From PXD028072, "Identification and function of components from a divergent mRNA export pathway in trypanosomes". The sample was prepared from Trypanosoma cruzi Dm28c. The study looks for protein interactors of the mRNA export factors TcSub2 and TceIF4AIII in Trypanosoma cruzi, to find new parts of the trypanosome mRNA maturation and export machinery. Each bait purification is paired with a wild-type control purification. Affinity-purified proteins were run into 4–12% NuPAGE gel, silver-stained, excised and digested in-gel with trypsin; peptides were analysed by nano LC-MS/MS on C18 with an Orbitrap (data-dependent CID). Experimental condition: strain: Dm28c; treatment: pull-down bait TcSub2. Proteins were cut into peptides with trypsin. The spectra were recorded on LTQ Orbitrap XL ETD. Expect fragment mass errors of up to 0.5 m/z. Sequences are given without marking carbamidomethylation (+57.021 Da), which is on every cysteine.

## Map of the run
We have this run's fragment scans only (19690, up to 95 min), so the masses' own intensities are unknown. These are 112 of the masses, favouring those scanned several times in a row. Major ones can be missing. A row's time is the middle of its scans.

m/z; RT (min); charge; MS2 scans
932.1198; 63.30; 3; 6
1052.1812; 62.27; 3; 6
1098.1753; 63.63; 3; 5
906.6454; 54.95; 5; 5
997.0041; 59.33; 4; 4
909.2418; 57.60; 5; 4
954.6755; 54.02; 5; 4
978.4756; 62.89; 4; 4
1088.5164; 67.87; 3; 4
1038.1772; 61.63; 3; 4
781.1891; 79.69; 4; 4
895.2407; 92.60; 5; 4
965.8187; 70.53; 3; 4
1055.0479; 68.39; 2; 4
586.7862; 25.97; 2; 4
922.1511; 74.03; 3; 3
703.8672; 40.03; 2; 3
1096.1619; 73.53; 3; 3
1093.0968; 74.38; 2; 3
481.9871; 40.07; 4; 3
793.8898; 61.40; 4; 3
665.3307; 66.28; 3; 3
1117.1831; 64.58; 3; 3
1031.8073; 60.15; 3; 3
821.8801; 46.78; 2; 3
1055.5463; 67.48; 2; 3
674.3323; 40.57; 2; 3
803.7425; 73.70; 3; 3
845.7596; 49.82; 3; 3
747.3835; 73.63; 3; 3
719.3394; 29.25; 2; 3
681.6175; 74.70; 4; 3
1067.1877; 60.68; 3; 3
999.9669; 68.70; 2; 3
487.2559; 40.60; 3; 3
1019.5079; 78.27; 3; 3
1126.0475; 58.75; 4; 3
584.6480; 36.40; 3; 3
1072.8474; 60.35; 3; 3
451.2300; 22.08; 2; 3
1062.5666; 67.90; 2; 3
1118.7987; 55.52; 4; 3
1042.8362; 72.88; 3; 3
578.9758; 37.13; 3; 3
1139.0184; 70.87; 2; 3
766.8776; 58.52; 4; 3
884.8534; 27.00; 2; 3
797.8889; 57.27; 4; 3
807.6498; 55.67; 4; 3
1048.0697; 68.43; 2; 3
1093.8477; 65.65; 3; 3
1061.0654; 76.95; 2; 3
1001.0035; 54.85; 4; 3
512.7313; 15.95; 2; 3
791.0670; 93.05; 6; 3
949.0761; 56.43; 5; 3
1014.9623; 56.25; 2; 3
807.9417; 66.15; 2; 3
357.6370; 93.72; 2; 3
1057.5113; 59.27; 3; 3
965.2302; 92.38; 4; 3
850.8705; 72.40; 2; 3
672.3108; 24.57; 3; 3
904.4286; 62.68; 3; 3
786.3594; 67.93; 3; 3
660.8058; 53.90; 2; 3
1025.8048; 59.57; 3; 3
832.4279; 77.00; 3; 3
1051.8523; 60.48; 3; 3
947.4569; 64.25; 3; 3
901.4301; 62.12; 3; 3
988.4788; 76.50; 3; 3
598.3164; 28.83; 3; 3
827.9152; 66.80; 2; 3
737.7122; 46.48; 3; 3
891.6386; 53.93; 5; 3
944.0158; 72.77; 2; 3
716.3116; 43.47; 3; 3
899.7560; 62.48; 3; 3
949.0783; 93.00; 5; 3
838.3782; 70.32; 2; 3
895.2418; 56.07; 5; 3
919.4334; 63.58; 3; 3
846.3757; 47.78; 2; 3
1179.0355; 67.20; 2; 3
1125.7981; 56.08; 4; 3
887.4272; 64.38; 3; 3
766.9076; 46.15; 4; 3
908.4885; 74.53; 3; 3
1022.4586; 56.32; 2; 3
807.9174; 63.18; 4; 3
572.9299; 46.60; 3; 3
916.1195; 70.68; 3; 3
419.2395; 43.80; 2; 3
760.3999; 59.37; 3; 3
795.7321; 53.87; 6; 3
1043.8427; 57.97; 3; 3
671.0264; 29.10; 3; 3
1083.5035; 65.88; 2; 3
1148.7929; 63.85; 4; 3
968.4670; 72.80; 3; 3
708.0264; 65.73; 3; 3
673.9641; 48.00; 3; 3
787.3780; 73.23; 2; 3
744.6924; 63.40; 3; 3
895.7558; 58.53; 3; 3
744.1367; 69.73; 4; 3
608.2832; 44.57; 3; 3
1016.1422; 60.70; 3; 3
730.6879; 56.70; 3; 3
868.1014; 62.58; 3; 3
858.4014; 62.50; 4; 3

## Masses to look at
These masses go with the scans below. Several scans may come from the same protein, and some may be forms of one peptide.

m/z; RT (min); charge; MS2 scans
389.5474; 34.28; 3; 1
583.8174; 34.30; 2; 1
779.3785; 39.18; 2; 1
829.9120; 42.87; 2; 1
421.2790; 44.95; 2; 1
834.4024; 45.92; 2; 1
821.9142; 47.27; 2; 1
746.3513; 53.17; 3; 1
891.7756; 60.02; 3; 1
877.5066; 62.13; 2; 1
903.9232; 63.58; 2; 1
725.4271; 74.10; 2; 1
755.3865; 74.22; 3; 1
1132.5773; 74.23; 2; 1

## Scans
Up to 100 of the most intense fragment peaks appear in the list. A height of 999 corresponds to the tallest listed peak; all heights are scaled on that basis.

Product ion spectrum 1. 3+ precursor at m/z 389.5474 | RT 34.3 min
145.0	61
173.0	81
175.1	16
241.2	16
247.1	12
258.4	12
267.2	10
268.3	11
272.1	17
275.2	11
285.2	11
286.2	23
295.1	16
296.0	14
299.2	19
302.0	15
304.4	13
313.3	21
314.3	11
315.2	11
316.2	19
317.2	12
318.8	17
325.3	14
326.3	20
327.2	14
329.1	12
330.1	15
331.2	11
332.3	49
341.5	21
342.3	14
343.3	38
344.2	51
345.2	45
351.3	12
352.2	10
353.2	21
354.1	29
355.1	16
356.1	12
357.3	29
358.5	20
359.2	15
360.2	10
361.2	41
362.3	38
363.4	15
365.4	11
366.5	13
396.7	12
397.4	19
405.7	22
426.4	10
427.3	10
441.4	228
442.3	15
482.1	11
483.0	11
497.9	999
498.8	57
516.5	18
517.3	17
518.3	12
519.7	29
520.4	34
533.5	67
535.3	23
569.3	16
Ranking:
1) TALAQLAAHDR 99%
Source protein: PUM-HD domain-containing protein (C3747_109g159, A0A2V2WJG8)
Labelled peaks:
- a2, 145.0
- b2, 173.0
- b3, 286.2
- b4, 357.3
- y7^2+, 405.7
- y8^2+, 441.4
- y9^2+, 497.9
- y10^2+, 533.5

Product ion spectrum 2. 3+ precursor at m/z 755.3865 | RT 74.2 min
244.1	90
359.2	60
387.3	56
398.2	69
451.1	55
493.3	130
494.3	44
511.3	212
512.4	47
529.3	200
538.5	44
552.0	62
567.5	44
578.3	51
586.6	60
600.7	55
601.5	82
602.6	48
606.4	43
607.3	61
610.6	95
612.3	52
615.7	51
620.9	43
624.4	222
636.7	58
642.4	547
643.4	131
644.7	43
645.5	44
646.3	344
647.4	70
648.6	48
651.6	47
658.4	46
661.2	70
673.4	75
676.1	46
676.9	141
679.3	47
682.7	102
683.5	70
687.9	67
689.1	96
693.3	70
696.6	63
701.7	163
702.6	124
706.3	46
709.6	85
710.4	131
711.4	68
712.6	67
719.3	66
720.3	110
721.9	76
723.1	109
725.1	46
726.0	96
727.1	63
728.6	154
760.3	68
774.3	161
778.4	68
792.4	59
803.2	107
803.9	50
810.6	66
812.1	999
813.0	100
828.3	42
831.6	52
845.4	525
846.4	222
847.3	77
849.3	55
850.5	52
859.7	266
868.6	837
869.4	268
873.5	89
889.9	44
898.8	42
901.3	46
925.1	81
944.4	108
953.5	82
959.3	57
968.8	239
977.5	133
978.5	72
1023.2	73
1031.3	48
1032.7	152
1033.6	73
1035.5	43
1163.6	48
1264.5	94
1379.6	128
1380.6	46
Ranking:
1) SIQSLIPFFADTVAQGETDPK 99%
Source protein: a variant or close relative of PUM-HD domain-containing protein (C3747_109g159, A0A2V2WJG8)
Labelled peaks:
- y2, 244.1
- y3, 359.2
- b4-H2O, 398.2
- b5-H2O, 511.3
- b5, 529.3
- b11-H2O^2+, 601.5
- b11^2+, 610.6
- b6-H2O, 624.4
- b6, 642.4
- b6 13C, 643.4
- y6, 646.3
- y6 13C, 647.4
- b13^2+, 710.4
- y7, 774.3
- y15^2+, 812.1
- y8, 845.4
- y8 13C, 846.4
- y16^2+, 868.6
- y17^2+, 925.1
- y9, 944.4
- b18^2+, 953.5
- y18^2+, 968.8
- y19^2+, 1032.7

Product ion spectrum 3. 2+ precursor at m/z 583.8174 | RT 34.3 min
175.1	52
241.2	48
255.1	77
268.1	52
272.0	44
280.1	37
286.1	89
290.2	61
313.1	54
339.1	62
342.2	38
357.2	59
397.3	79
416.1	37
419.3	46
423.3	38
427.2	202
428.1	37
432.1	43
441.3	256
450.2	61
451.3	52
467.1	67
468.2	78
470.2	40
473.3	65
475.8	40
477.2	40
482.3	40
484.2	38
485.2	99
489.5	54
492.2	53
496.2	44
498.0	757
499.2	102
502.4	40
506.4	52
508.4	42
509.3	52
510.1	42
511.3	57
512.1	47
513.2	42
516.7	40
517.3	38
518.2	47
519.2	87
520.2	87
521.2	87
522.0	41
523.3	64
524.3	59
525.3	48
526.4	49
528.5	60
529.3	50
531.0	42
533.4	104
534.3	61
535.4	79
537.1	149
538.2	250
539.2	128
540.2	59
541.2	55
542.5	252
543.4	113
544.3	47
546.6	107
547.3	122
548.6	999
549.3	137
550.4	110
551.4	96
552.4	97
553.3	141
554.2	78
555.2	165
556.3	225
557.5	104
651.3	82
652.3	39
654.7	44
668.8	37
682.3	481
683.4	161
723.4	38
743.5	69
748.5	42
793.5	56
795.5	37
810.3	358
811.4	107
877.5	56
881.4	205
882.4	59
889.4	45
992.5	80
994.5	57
Same neutral mass as scan 1, at another charge and at about the same time. Recurring here: scan 1's b3, b4, y8^2+, y9^2+ and y10^2+.
Ranking:
1) TALAQLAAHDR 98%
Source protein: PUM-HD domain-containing protein (C3747_109g159, A0A2V2WJG8)
Labelled peaks:
- y1, 175.1
- b3-H2O, 268.1
- b3, 286.1
- y2, 290.2
- b4-H2O, 339.1
- b4, 357.2
- y3, 427.2
- y3 13C, 428.1
- y8^2+, 441.3
- b5-NH3, 468.2
- b5, 485.2
- y9^2+, 498.0
- y10^2+, 533.4
- b7-H2O, 651.3
- y6, 682.3
- y6 13C, 683.4
- b8-NH3, 723.4
- y7, 810.3
- y7 13C, 811.4
- b9, 877.5
- y8, 881.4
- y8 13C, 882.4
- b10, 992.5
- y9, 994.5

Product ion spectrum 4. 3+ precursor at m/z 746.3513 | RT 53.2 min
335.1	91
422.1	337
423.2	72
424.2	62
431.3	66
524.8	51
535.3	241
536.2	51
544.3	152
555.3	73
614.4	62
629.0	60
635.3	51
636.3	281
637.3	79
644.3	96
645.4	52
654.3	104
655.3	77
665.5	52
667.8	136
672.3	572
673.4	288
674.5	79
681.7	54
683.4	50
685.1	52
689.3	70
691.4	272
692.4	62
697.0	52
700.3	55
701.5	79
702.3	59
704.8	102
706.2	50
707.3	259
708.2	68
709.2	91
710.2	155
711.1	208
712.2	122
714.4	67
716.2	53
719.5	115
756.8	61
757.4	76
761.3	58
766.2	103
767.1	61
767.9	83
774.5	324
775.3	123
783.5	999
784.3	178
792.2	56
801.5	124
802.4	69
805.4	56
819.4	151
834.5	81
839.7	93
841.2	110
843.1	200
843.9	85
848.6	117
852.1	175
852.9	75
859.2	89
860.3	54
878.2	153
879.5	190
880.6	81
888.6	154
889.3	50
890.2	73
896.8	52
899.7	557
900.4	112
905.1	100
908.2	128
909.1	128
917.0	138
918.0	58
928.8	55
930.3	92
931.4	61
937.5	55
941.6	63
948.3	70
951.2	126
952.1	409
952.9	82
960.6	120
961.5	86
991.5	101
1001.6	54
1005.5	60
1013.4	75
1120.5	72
Ranking:
1) AFVSGPIPGDTEETEATLSCR 99%
Source protein: PUM-HD domain-containing protein (C3747_109g159, A0A2V2WJG8)
Labelled peaks:
- y2, 335.1
- y3, 422.1
- y3 13C, 423.2
- y4, 535.3
- y4 13C, 536.2
- y5, 636.3
- y5 13C, 637.3
- a7, 644.3
- b7-H2O, 654.3
- b7, 672.3
- b7 13C, 673.4
- y6-H2O, 689.3
- y6, 707.3
- y6 13C, 708.2
- y14-H2O^2+, 774.5
- y14^2+, 783.5
- b16^2+, 801.5
- y7-NH3, 819.4
- b17^2+, 852.1
- y16^2+, 888.6
- b18-H2O^2+, 899.7
- y17^2+, 917.0
- y8, 937.5
- b10, 941.6
- b19^2+, 952.1
- y18^2+, 960.6

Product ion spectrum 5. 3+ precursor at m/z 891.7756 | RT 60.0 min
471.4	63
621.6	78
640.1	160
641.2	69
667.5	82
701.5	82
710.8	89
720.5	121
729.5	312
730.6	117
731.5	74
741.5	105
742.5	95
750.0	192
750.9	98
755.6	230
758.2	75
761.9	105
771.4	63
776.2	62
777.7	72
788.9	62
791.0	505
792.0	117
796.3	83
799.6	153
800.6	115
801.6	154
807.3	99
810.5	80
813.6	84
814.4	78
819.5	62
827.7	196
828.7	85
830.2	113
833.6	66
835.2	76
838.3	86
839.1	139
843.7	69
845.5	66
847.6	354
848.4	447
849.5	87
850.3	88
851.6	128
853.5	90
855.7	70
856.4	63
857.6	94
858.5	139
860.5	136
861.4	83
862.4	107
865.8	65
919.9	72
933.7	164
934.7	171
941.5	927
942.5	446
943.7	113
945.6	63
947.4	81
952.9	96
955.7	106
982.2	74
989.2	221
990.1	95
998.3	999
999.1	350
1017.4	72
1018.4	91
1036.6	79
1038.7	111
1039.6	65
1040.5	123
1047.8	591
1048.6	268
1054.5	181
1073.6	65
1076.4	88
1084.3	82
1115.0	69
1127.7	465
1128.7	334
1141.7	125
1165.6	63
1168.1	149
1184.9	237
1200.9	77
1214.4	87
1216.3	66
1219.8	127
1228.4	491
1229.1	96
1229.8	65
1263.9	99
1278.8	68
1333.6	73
Ranking:
1) FASNCVETAIAACHSLPDGSALLLR 99%
Source protein: PUM-HD domain-containing protein (C3747_109g159, A0A2V2WJG8)
Labelled peaks:
- y9^2+, 471.4
- y12^2+, 640.1
- y7, 729.5
- y7 13C, 730.6
- y14^2+, 755.6
- y15^2+, 791.0
- b15^2+, 810.5
- y16^2+, 847.6
- y18^2+, 933.7
- y9, 941.5
- y9 13C, 942.5
- y19^2+, 998.3
- y20^2+, 1047.8
- y10, 1054.5
- y21^2+, 1127.7
- y11, 1141.7
- y23^2+, 1228.4
- y24^2+, 1263.9
- y12, 1278.8

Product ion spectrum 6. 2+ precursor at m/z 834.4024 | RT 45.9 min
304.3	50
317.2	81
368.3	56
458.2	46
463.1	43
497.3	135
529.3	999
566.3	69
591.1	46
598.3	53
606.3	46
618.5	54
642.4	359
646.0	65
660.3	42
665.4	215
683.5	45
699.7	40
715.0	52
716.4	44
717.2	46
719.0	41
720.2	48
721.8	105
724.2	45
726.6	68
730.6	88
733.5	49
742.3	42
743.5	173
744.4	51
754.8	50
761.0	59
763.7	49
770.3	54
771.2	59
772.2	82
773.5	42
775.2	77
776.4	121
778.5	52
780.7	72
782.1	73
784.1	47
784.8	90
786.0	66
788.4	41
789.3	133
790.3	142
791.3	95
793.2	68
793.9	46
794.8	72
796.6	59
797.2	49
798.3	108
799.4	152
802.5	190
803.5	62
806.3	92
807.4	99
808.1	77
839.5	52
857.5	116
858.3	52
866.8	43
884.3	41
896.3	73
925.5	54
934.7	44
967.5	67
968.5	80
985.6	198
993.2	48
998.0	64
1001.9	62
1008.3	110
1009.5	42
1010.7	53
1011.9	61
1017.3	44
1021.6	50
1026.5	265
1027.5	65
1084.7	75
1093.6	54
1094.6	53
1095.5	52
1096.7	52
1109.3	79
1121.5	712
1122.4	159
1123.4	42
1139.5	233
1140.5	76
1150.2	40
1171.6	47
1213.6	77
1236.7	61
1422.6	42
Ranking:
1) [Gln->pyro-Glu]-QQQESVQNTLPDAAR 99%
Source protein: a variant or close relative of PUM-HD domain-containing protein (C3747_109g159, A0A2V2WJG8)
Labelled peaks:
- y3, 317.2
- b3, 368.3
- b4, 497.3
- y5, 529.3
- b5-H2O, 566.3
- y6, 642.4
- b6-H2O, 665.4
- b6, 683.5
- y7, 743.5
- y7 13C, 744.4
- y8-H2O, 839.5
- y8, 857.5
- y8 13C, 858.3
- b8, 925.5
- y9-H2O, 967.5
- y9-NH3, 968.5
- y9, 985.6
- b9, 1026.5
- b9 13C, 1027.5
- y10, 1084.7
- b10-H2O, 1121.5
- b10-H2O 13C, 1122.4
- b10, 1139.5
- b10 13C, 1140.5
- y11, 1171.6
- b11, 1236.7
- b13, 1422.6

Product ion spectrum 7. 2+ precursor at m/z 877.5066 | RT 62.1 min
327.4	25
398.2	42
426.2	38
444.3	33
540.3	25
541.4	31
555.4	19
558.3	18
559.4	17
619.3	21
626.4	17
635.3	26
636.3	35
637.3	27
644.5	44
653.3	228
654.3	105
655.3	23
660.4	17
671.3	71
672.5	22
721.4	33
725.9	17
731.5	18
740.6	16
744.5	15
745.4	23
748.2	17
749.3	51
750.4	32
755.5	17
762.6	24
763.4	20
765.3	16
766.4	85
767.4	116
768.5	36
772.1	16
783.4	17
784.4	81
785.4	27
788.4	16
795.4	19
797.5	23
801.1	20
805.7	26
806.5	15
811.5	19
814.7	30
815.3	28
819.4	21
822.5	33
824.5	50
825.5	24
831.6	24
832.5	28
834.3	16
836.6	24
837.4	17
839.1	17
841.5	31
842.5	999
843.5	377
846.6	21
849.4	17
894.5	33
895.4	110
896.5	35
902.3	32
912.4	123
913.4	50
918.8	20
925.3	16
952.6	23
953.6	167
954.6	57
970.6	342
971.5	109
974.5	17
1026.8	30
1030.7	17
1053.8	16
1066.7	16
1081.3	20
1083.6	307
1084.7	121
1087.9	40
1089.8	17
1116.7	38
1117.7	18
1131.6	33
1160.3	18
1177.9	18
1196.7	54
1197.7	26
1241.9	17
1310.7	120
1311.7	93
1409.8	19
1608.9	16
Ranking:
1) ETNVNLLQPTGTLLLK 99%
Source protein: a variant or close relative of PUM-HD domain-containing protein (C3747_109g159, A0A2V2WJG8)
Labelled peaks:
- b4-H2O, 426.2
- b4, 444.3
- b5-H2O, 540.3
- y6, 644.5
- b6-H2O, 653.3
- b6, 671.3
- b6 13C, 672.5
- y7, 745.4
- y14^2+, 762.6
- b7-H2O, 766.4
- b7-NH3, 767.4
- b7-NH3 13C, 768.5
- b7, 784.4
- b7 13C, 785.4
- y8-H2O, 824.5
- y8, 842.5
- y8 13C, 843.5
- b8-H2O, 894.5
- b8-NH3, 895.4
- b8-NH3 13C, 896.5
- b8, 912.4
- b8 13C, 913.4
- y9-H2O, 952.6
- y9-NH3, 953.6
- y9-NH3 13C, 954.6
- y9, 970.6
- y9 13C, 971.5
- y10, 1083.6
- y10 13C, 1084.7
- y11, 1196.7
- y11 13C, 1197.7
- y12, 1310.7
- y12 13C, 1311.7

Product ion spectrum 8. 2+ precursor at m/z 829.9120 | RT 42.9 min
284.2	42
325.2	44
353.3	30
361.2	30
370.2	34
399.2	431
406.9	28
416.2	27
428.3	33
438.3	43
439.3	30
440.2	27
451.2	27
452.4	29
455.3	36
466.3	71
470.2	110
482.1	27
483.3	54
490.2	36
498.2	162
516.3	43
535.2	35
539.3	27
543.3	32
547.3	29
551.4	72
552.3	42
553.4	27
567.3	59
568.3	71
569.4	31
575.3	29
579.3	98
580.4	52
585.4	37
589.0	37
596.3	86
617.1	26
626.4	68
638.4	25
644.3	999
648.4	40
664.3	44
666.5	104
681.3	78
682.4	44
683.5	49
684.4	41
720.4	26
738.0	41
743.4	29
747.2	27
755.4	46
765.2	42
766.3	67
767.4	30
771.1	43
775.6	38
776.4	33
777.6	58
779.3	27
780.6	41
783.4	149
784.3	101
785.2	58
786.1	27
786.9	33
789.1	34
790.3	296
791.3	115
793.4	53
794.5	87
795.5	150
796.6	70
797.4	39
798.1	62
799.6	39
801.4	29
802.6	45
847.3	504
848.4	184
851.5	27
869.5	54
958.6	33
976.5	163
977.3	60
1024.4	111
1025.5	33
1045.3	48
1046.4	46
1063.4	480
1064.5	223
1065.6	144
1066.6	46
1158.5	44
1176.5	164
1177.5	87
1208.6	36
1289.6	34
Ranking:
1) LANALLSEGPNQM[Oxidation]ER 99%
Source protein: a variant or close relative of PUM-HD domain-containing protein (C3747_109g159, A0A2V2WJG8)
Labelled peaks:
- b4, 370.2
- y3, 451.2
- a5, 455.3
- b5-NH3, 466.3
- b5, 483.3
- a6, 568.3
- b6-NH3 or y4, 579.3
- b6, 596.3
- b7-NH3, 666.5
- b7, 683.5
- y6, 790.3
- y6 13C, 791.3
- b8-H2O, 794.5
- b8-NH3, 795.5
- b8-NH3 13C, 796.6
- y7, 847.3
- y7 13C, 848.4
- b9-H2O, 851.5
- b9, 869.5
- y8, 976.5
- y8 13C, 977.3
- y9, 1063.4
- y9 13C, 1064.5
- y10-H2O, 1158.5
- y10, 1176.5
- y10 13C, 1177.5
- b12, 1208.6
- y11, 1289.6

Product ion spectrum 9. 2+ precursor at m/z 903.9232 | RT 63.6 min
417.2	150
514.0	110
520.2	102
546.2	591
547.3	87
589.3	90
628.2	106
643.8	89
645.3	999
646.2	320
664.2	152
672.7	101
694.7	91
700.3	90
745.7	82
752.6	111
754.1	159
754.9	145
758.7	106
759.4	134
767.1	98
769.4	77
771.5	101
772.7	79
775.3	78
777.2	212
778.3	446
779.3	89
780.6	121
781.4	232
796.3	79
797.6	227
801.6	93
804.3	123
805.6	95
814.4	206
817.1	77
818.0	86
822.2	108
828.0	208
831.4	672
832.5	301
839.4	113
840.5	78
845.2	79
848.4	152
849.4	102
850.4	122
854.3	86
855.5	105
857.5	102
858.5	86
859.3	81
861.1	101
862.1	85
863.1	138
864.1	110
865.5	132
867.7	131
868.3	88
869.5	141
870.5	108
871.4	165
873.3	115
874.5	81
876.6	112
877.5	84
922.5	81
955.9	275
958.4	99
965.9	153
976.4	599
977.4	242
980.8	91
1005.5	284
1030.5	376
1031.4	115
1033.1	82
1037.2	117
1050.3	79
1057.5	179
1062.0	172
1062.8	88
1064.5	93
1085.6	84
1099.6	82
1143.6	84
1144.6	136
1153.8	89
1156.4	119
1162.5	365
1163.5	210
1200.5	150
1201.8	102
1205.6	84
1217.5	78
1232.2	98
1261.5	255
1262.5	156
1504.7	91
Ranking:
1) [Gln->pyro-Glu]-QTSYGSGLQAWVENQR 99%
Source protein: PUM-HD domain-containing protein (C3747_109g159, A0A2V2WJG8)
Labelled peaks:
- y3, 417.2
- b5, 520.2
- y4, 546.2
- y4 13C, 547.3
- y5, 645.3
- y5 13C, 646.2
- b7, 664.2
- y6-NH3, 814.4
- y6, 831.4
- y6 13C, 832.5
- y15^2+, 848.4
- b10-H2O, 958.4
- b10, 976.4
- b10 13C, 977.4
- y8, 1030.5
- y8 13C, 1031.4
- y9, 1143.6
- b11-H2O, 1144.6
- b11, 1162.5
- b11 13C, 1163.5
- y10, 1200.5
- b12, 1261.5
- b12 13C, 1262.5
- b14, 1504.7

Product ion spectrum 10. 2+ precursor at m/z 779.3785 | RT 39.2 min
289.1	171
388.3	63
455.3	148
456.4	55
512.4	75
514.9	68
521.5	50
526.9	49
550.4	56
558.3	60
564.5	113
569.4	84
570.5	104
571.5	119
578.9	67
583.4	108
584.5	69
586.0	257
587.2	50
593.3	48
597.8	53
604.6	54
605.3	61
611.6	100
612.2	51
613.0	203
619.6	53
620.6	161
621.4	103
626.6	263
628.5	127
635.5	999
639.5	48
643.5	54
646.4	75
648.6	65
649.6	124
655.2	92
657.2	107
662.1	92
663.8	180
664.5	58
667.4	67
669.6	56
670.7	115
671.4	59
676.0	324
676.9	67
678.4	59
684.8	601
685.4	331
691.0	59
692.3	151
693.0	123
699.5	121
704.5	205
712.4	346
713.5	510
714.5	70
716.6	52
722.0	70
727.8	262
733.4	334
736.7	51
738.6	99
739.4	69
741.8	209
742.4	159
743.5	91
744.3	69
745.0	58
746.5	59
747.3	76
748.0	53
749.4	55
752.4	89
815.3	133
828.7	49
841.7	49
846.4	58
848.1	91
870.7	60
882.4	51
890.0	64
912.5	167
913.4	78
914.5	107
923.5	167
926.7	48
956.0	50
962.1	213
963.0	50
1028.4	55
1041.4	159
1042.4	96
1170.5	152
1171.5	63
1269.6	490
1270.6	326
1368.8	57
Ranking:
1) GRLQGAEAEEEVVGGG 99%
Source protein: PUM-HD domain-containing protein (C3747_109g159, A0A2V2WJG8)
Labelled peaks:
- y4, 289.1
- y5, 388.3
- b4, 455.3
- b4 13C, 456.4
- b5, 512.4
- b6, 583.4
- b11^2+, 586.0
- b12^2+, 635.5
- y7, 646.4
- b13^2+, 684.8
- b7, 712.4
- b14^2+, 713.5
- y9, 846.4
- b9, 912.5
- b9 13C, 913.4
- y11-H2O, 1028.4
- b10, 1041.4
- b10 13C, 1042.4
- b11, 1170.5
- b11 13C, 1171.5
- b12, 1269.6
- b12 13C, 1270.6
- b13, 1368.8

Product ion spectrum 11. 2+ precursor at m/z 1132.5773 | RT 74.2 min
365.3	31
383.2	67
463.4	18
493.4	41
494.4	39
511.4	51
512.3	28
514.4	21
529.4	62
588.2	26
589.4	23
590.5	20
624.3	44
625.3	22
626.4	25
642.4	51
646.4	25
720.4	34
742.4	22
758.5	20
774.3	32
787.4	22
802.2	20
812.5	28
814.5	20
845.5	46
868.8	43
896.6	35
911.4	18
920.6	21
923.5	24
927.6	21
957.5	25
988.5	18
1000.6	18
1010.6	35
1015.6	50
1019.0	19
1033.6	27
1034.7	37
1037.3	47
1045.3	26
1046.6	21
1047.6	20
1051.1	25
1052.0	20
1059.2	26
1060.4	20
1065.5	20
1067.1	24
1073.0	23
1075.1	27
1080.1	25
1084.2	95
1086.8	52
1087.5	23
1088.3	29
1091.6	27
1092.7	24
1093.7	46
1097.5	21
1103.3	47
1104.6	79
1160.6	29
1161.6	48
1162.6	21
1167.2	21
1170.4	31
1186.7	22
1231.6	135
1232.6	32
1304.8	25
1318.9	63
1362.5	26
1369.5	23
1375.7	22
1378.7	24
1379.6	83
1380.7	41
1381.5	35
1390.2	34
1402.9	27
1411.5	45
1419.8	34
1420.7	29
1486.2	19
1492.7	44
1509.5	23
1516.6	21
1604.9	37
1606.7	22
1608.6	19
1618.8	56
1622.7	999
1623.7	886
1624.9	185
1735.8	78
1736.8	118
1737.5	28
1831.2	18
Same neutral mass as scan 2, at another charge and at about the same time. Recurring here: scan 2's b5, b6, y6, y7 and y8.
Ranking:
1) SIQSLIPFFADTVAQGETDPK 99%
Source protein: a variant or close relative of PUM-HD domain-containing protein (C3747_109g159, A0A2V2WJG8)
Labelled peaks:
- b5-H2O, 511.4
- b5, 529.4
- b6-H2O, 624.3
- b6, 642.4
- y6, 646.4
- y7, 774.3
- y8, 845.5
- b9-H2O, 1015.6
- b9, 1033.6
- b10-NH3, 1087.5
- b10, 1104.6
- y11, 1160.6
- y12, 1231.6
- y12 13C, 1232.6
- y13, 1378.7
- b13, 1419.8
- b13 13C, 1420.7
- y15-H2O, 1604.9
- b15, 1618.8
- y15, 1622.7
- y15 13C, 1623.7
- y16, 1735.8

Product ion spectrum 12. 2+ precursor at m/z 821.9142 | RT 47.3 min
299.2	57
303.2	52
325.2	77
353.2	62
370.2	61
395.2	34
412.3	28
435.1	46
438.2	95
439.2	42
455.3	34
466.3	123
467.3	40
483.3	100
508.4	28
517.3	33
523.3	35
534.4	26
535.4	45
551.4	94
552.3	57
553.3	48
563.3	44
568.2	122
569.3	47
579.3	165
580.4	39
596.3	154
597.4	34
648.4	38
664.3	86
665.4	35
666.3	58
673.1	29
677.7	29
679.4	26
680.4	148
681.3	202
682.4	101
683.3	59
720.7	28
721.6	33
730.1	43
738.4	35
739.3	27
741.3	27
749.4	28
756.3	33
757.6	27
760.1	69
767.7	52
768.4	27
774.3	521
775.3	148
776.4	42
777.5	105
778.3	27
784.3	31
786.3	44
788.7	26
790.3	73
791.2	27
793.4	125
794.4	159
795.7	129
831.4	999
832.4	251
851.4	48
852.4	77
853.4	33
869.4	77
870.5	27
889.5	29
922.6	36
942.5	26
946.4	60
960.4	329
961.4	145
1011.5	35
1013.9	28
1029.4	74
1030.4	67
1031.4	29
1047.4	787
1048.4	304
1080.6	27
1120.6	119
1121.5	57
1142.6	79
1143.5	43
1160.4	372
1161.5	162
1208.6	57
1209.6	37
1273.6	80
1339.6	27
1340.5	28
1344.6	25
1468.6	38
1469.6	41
Compared with scan 8, the neutral mass is about 16.00 Da lighter. Shared peaks include scan 8's b4, b5, b6, b9 and b12. Shifted by that mass: that scan's y3 to 435.1, y6 to 774.3, y7 to 831.4, y8 to 960.4, y9 to 1047.4.
Ranking:
1) LANALLSEGPNQMER 99%
Source protein: a variant or close relative of PUM-HD domain-containing protein (C3747_109g159, A0A2V2WJG8)
Labelled peaks:
- b3, 299.2
- b4-NH3, 353.2
- b4, 370.2
- y3, 435.1
- a5, 455.3
- b5-NH3, 466.3
- b5-NH3 13C, 467.3
- b5, 483.3
- y4, 563.3
- a6, 568.2
- b6-NH3, 579.3
- b6-NH3 13C, 580.4
- b6, 596.3
- b6 13C, 597.4
- b7-NH3, 666.3
- y6, 774.3
- y6 13C, 775.3
- b8-H2O, 794.4
- y7, 831.4
- y7 13C, 832.4
- b9-H2O, 851.4
- b9-NH3, 852.4
- b9-NH3 13C, 853.4
- b9, 869.4
- b9 13C, 870.5
- y8-H2O, 942.5
- y8, 960.4
- y8 13C, 961.4
- y9-H2O, 1029.4
- y9, 1047.4
- y9 13C, 1048.4
- b11, 1080.6
- y10-H2O, 1142.6
- y10, 1160.4
- y10 13C, 1161.5
- b12, 1208.6
- b12 13C, 1209.6
- y11, 1273.6
- b13, 1339.6
- y12, 1344.6
- b14, 1468.6
- b14 13C, 1469.6

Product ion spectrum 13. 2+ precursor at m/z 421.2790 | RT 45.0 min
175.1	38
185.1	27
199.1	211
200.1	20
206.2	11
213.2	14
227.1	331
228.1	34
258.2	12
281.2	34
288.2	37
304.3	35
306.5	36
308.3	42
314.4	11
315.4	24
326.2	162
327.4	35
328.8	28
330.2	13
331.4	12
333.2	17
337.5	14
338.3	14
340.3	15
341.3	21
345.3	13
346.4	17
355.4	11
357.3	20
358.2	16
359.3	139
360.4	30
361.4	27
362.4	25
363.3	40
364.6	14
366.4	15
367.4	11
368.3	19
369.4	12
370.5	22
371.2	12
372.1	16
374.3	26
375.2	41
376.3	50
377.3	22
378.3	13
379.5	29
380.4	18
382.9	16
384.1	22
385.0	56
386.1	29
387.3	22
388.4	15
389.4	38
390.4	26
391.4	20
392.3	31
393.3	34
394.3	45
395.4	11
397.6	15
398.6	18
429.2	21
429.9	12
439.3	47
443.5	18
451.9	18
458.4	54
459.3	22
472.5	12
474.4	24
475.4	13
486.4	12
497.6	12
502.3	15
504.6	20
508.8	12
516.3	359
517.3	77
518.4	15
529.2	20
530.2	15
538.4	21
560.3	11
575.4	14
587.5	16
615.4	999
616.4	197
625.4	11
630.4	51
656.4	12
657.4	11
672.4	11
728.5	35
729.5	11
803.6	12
Ranking:
1) ILVIVER 75%
2) something else 25%
Source protein: PUM-HD domain-containing protein (C3747_109g159, A0A2V2WJG8), if the peptide is right
Labelled peaks:
- y1, 175.1
- a2, 199.1
- b2, 227.1
- y2, 304.3
- b3, 326.2
- b4, 439.3
- y4, 516.3
- y4 13C, 517.3
- b5, 538.4
- y5, 615.4
- y5 13C, 616.4
- y6, 728.5
- y6 13C, 729.5

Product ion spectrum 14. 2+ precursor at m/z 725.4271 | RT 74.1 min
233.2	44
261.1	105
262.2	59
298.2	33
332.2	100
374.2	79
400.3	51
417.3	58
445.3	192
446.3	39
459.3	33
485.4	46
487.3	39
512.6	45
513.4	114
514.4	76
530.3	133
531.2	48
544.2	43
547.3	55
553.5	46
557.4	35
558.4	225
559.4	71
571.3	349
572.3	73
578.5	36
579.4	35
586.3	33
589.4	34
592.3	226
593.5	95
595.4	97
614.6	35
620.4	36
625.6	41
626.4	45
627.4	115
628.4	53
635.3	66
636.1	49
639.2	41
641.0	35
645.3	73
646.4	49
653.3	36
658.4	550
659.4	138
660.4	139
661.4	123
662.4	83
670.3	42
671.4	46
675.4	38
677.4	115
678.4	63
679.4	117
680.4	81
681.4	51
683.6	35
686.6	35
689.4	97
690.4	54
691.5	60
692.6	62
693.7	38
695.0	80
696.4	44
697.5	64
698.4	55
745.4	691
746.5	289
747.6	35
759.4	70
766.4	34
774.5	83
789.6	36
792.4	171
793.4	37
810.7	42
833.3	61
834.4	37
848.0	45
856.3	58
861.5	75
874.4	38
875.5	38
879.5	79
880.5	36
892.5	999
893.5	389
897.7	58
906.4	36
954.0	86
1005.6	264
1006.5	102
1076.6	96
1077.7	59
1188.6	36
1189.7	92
Ranking:
1) LFLALFSSPLVSR 99%
Source protein: PUM-HD domain-containing protein (C3747_109g159, A0A2V2WJG8)
Labelled peaks:
- a2, 233.2
- b2, 261.1
- y2, 262.2
- b3, 374.2
- a4, 417.3
- b4, 445.3
- b4 13C, 446.3
- a5, 530.3
- b5, 558.4
- b5 13C, 559.4
- y5, 571.3
- y5 13C, 572.3
- y11^2+, 595.4
- y6, 658.4
- y6 13C, 659.4
- a6, 677.4
- y7, 745.4
- y7 13C, 746.5
- b7-H2O, 774.5
- b7, 792.4
- b7 13C, 793.4
- b8-H2O, 861.5
- y8-NH3, 875.5
- b8, 879.5
- b8 13C, 880.5
- y8, 892.5
- y8 13C, 893.5
- y9, 1005.6
- y9 13C, 1006.5
- y10, 1076.6
- y10 13C, 1077.7
- y11, 1189.7

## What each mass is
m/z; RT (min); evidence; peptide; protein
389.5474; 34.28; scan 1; TALAQLAAHDR; PUM-HD domain-containing protein (A0A2V2WJG8)
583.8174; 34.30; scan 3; TALAQLAAHDR; PUM-HD domain-containing protein (A0A2V2WJG8)
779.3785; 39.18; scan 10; GRLQGAEAEEEVVGGG; PUM-HD domain-containing protein (A0A2V2WJG8)
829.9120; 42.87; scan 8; LANALLSEGPNQM[Oxidation]ER; a variant or close relative of PUM-HD domain-containing protein (A0A2V2WJG8)
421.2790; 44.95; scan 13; ILVIVER (uncertain); PUM-HD domain-containing protein (A0A2V2WJG8), if the peptide is right
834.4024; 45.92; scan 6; [Gln->pyro-Glu]-QQQESVQNTLPDAAR; a variant or close relative of PUM-HD domain-containing protein (A0A2V2WJG8)
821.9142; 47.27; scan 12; LANALLSEGPNQMER; a variant or close relative of PUM-HD domain-containing protein (A0A2V2WJG8)
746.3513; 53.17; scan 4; AFVSGPIPGDTEETEATLSCR; PUM-HD domain-containing protein (A0A2V2WJG8)
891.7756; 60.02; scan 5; FASNCVETAIAACHSLPDGSALLLR; PUM-HD domain-containing protein (A0A2V2WJG8)
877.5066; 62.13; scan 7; ETNVNLLQPTGTLLLK; a variant or close relative of PUM-HD domain-containing protein (A0A2V2WJG8)
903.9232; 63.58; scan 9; [Gln->pyro-Glu]-QTSYGSGLQAWVENQR; PUM-HD domain-containing protein (A0A2V2WJG8)
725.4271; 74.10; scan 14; LFLALFSSPLVSR; PUM-HD domain-containing protein (A0A2V2WJG8)
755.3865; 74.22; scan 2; SIQSLIPFFADTVAQGETDPK; a variant or close relative of PUM-HD domain-containing protein (A0A2V2WJG8)
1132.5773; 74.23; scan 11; SIQSLIPFFADTVAQGETDPK; a variant or close relative of PUM-HD domain-containing protein (A0A2V2WJG8)

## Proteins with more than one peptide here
- Scans 1, 2, 3, 4, 5, 6, 7, 8, 9, 10, 11, 12 and 14: 10 peptides of PUM-HD domain-containing protein (C3747_109g159, A0A2V2WJG8) or of its close relatives. Scan 13 may belong here too.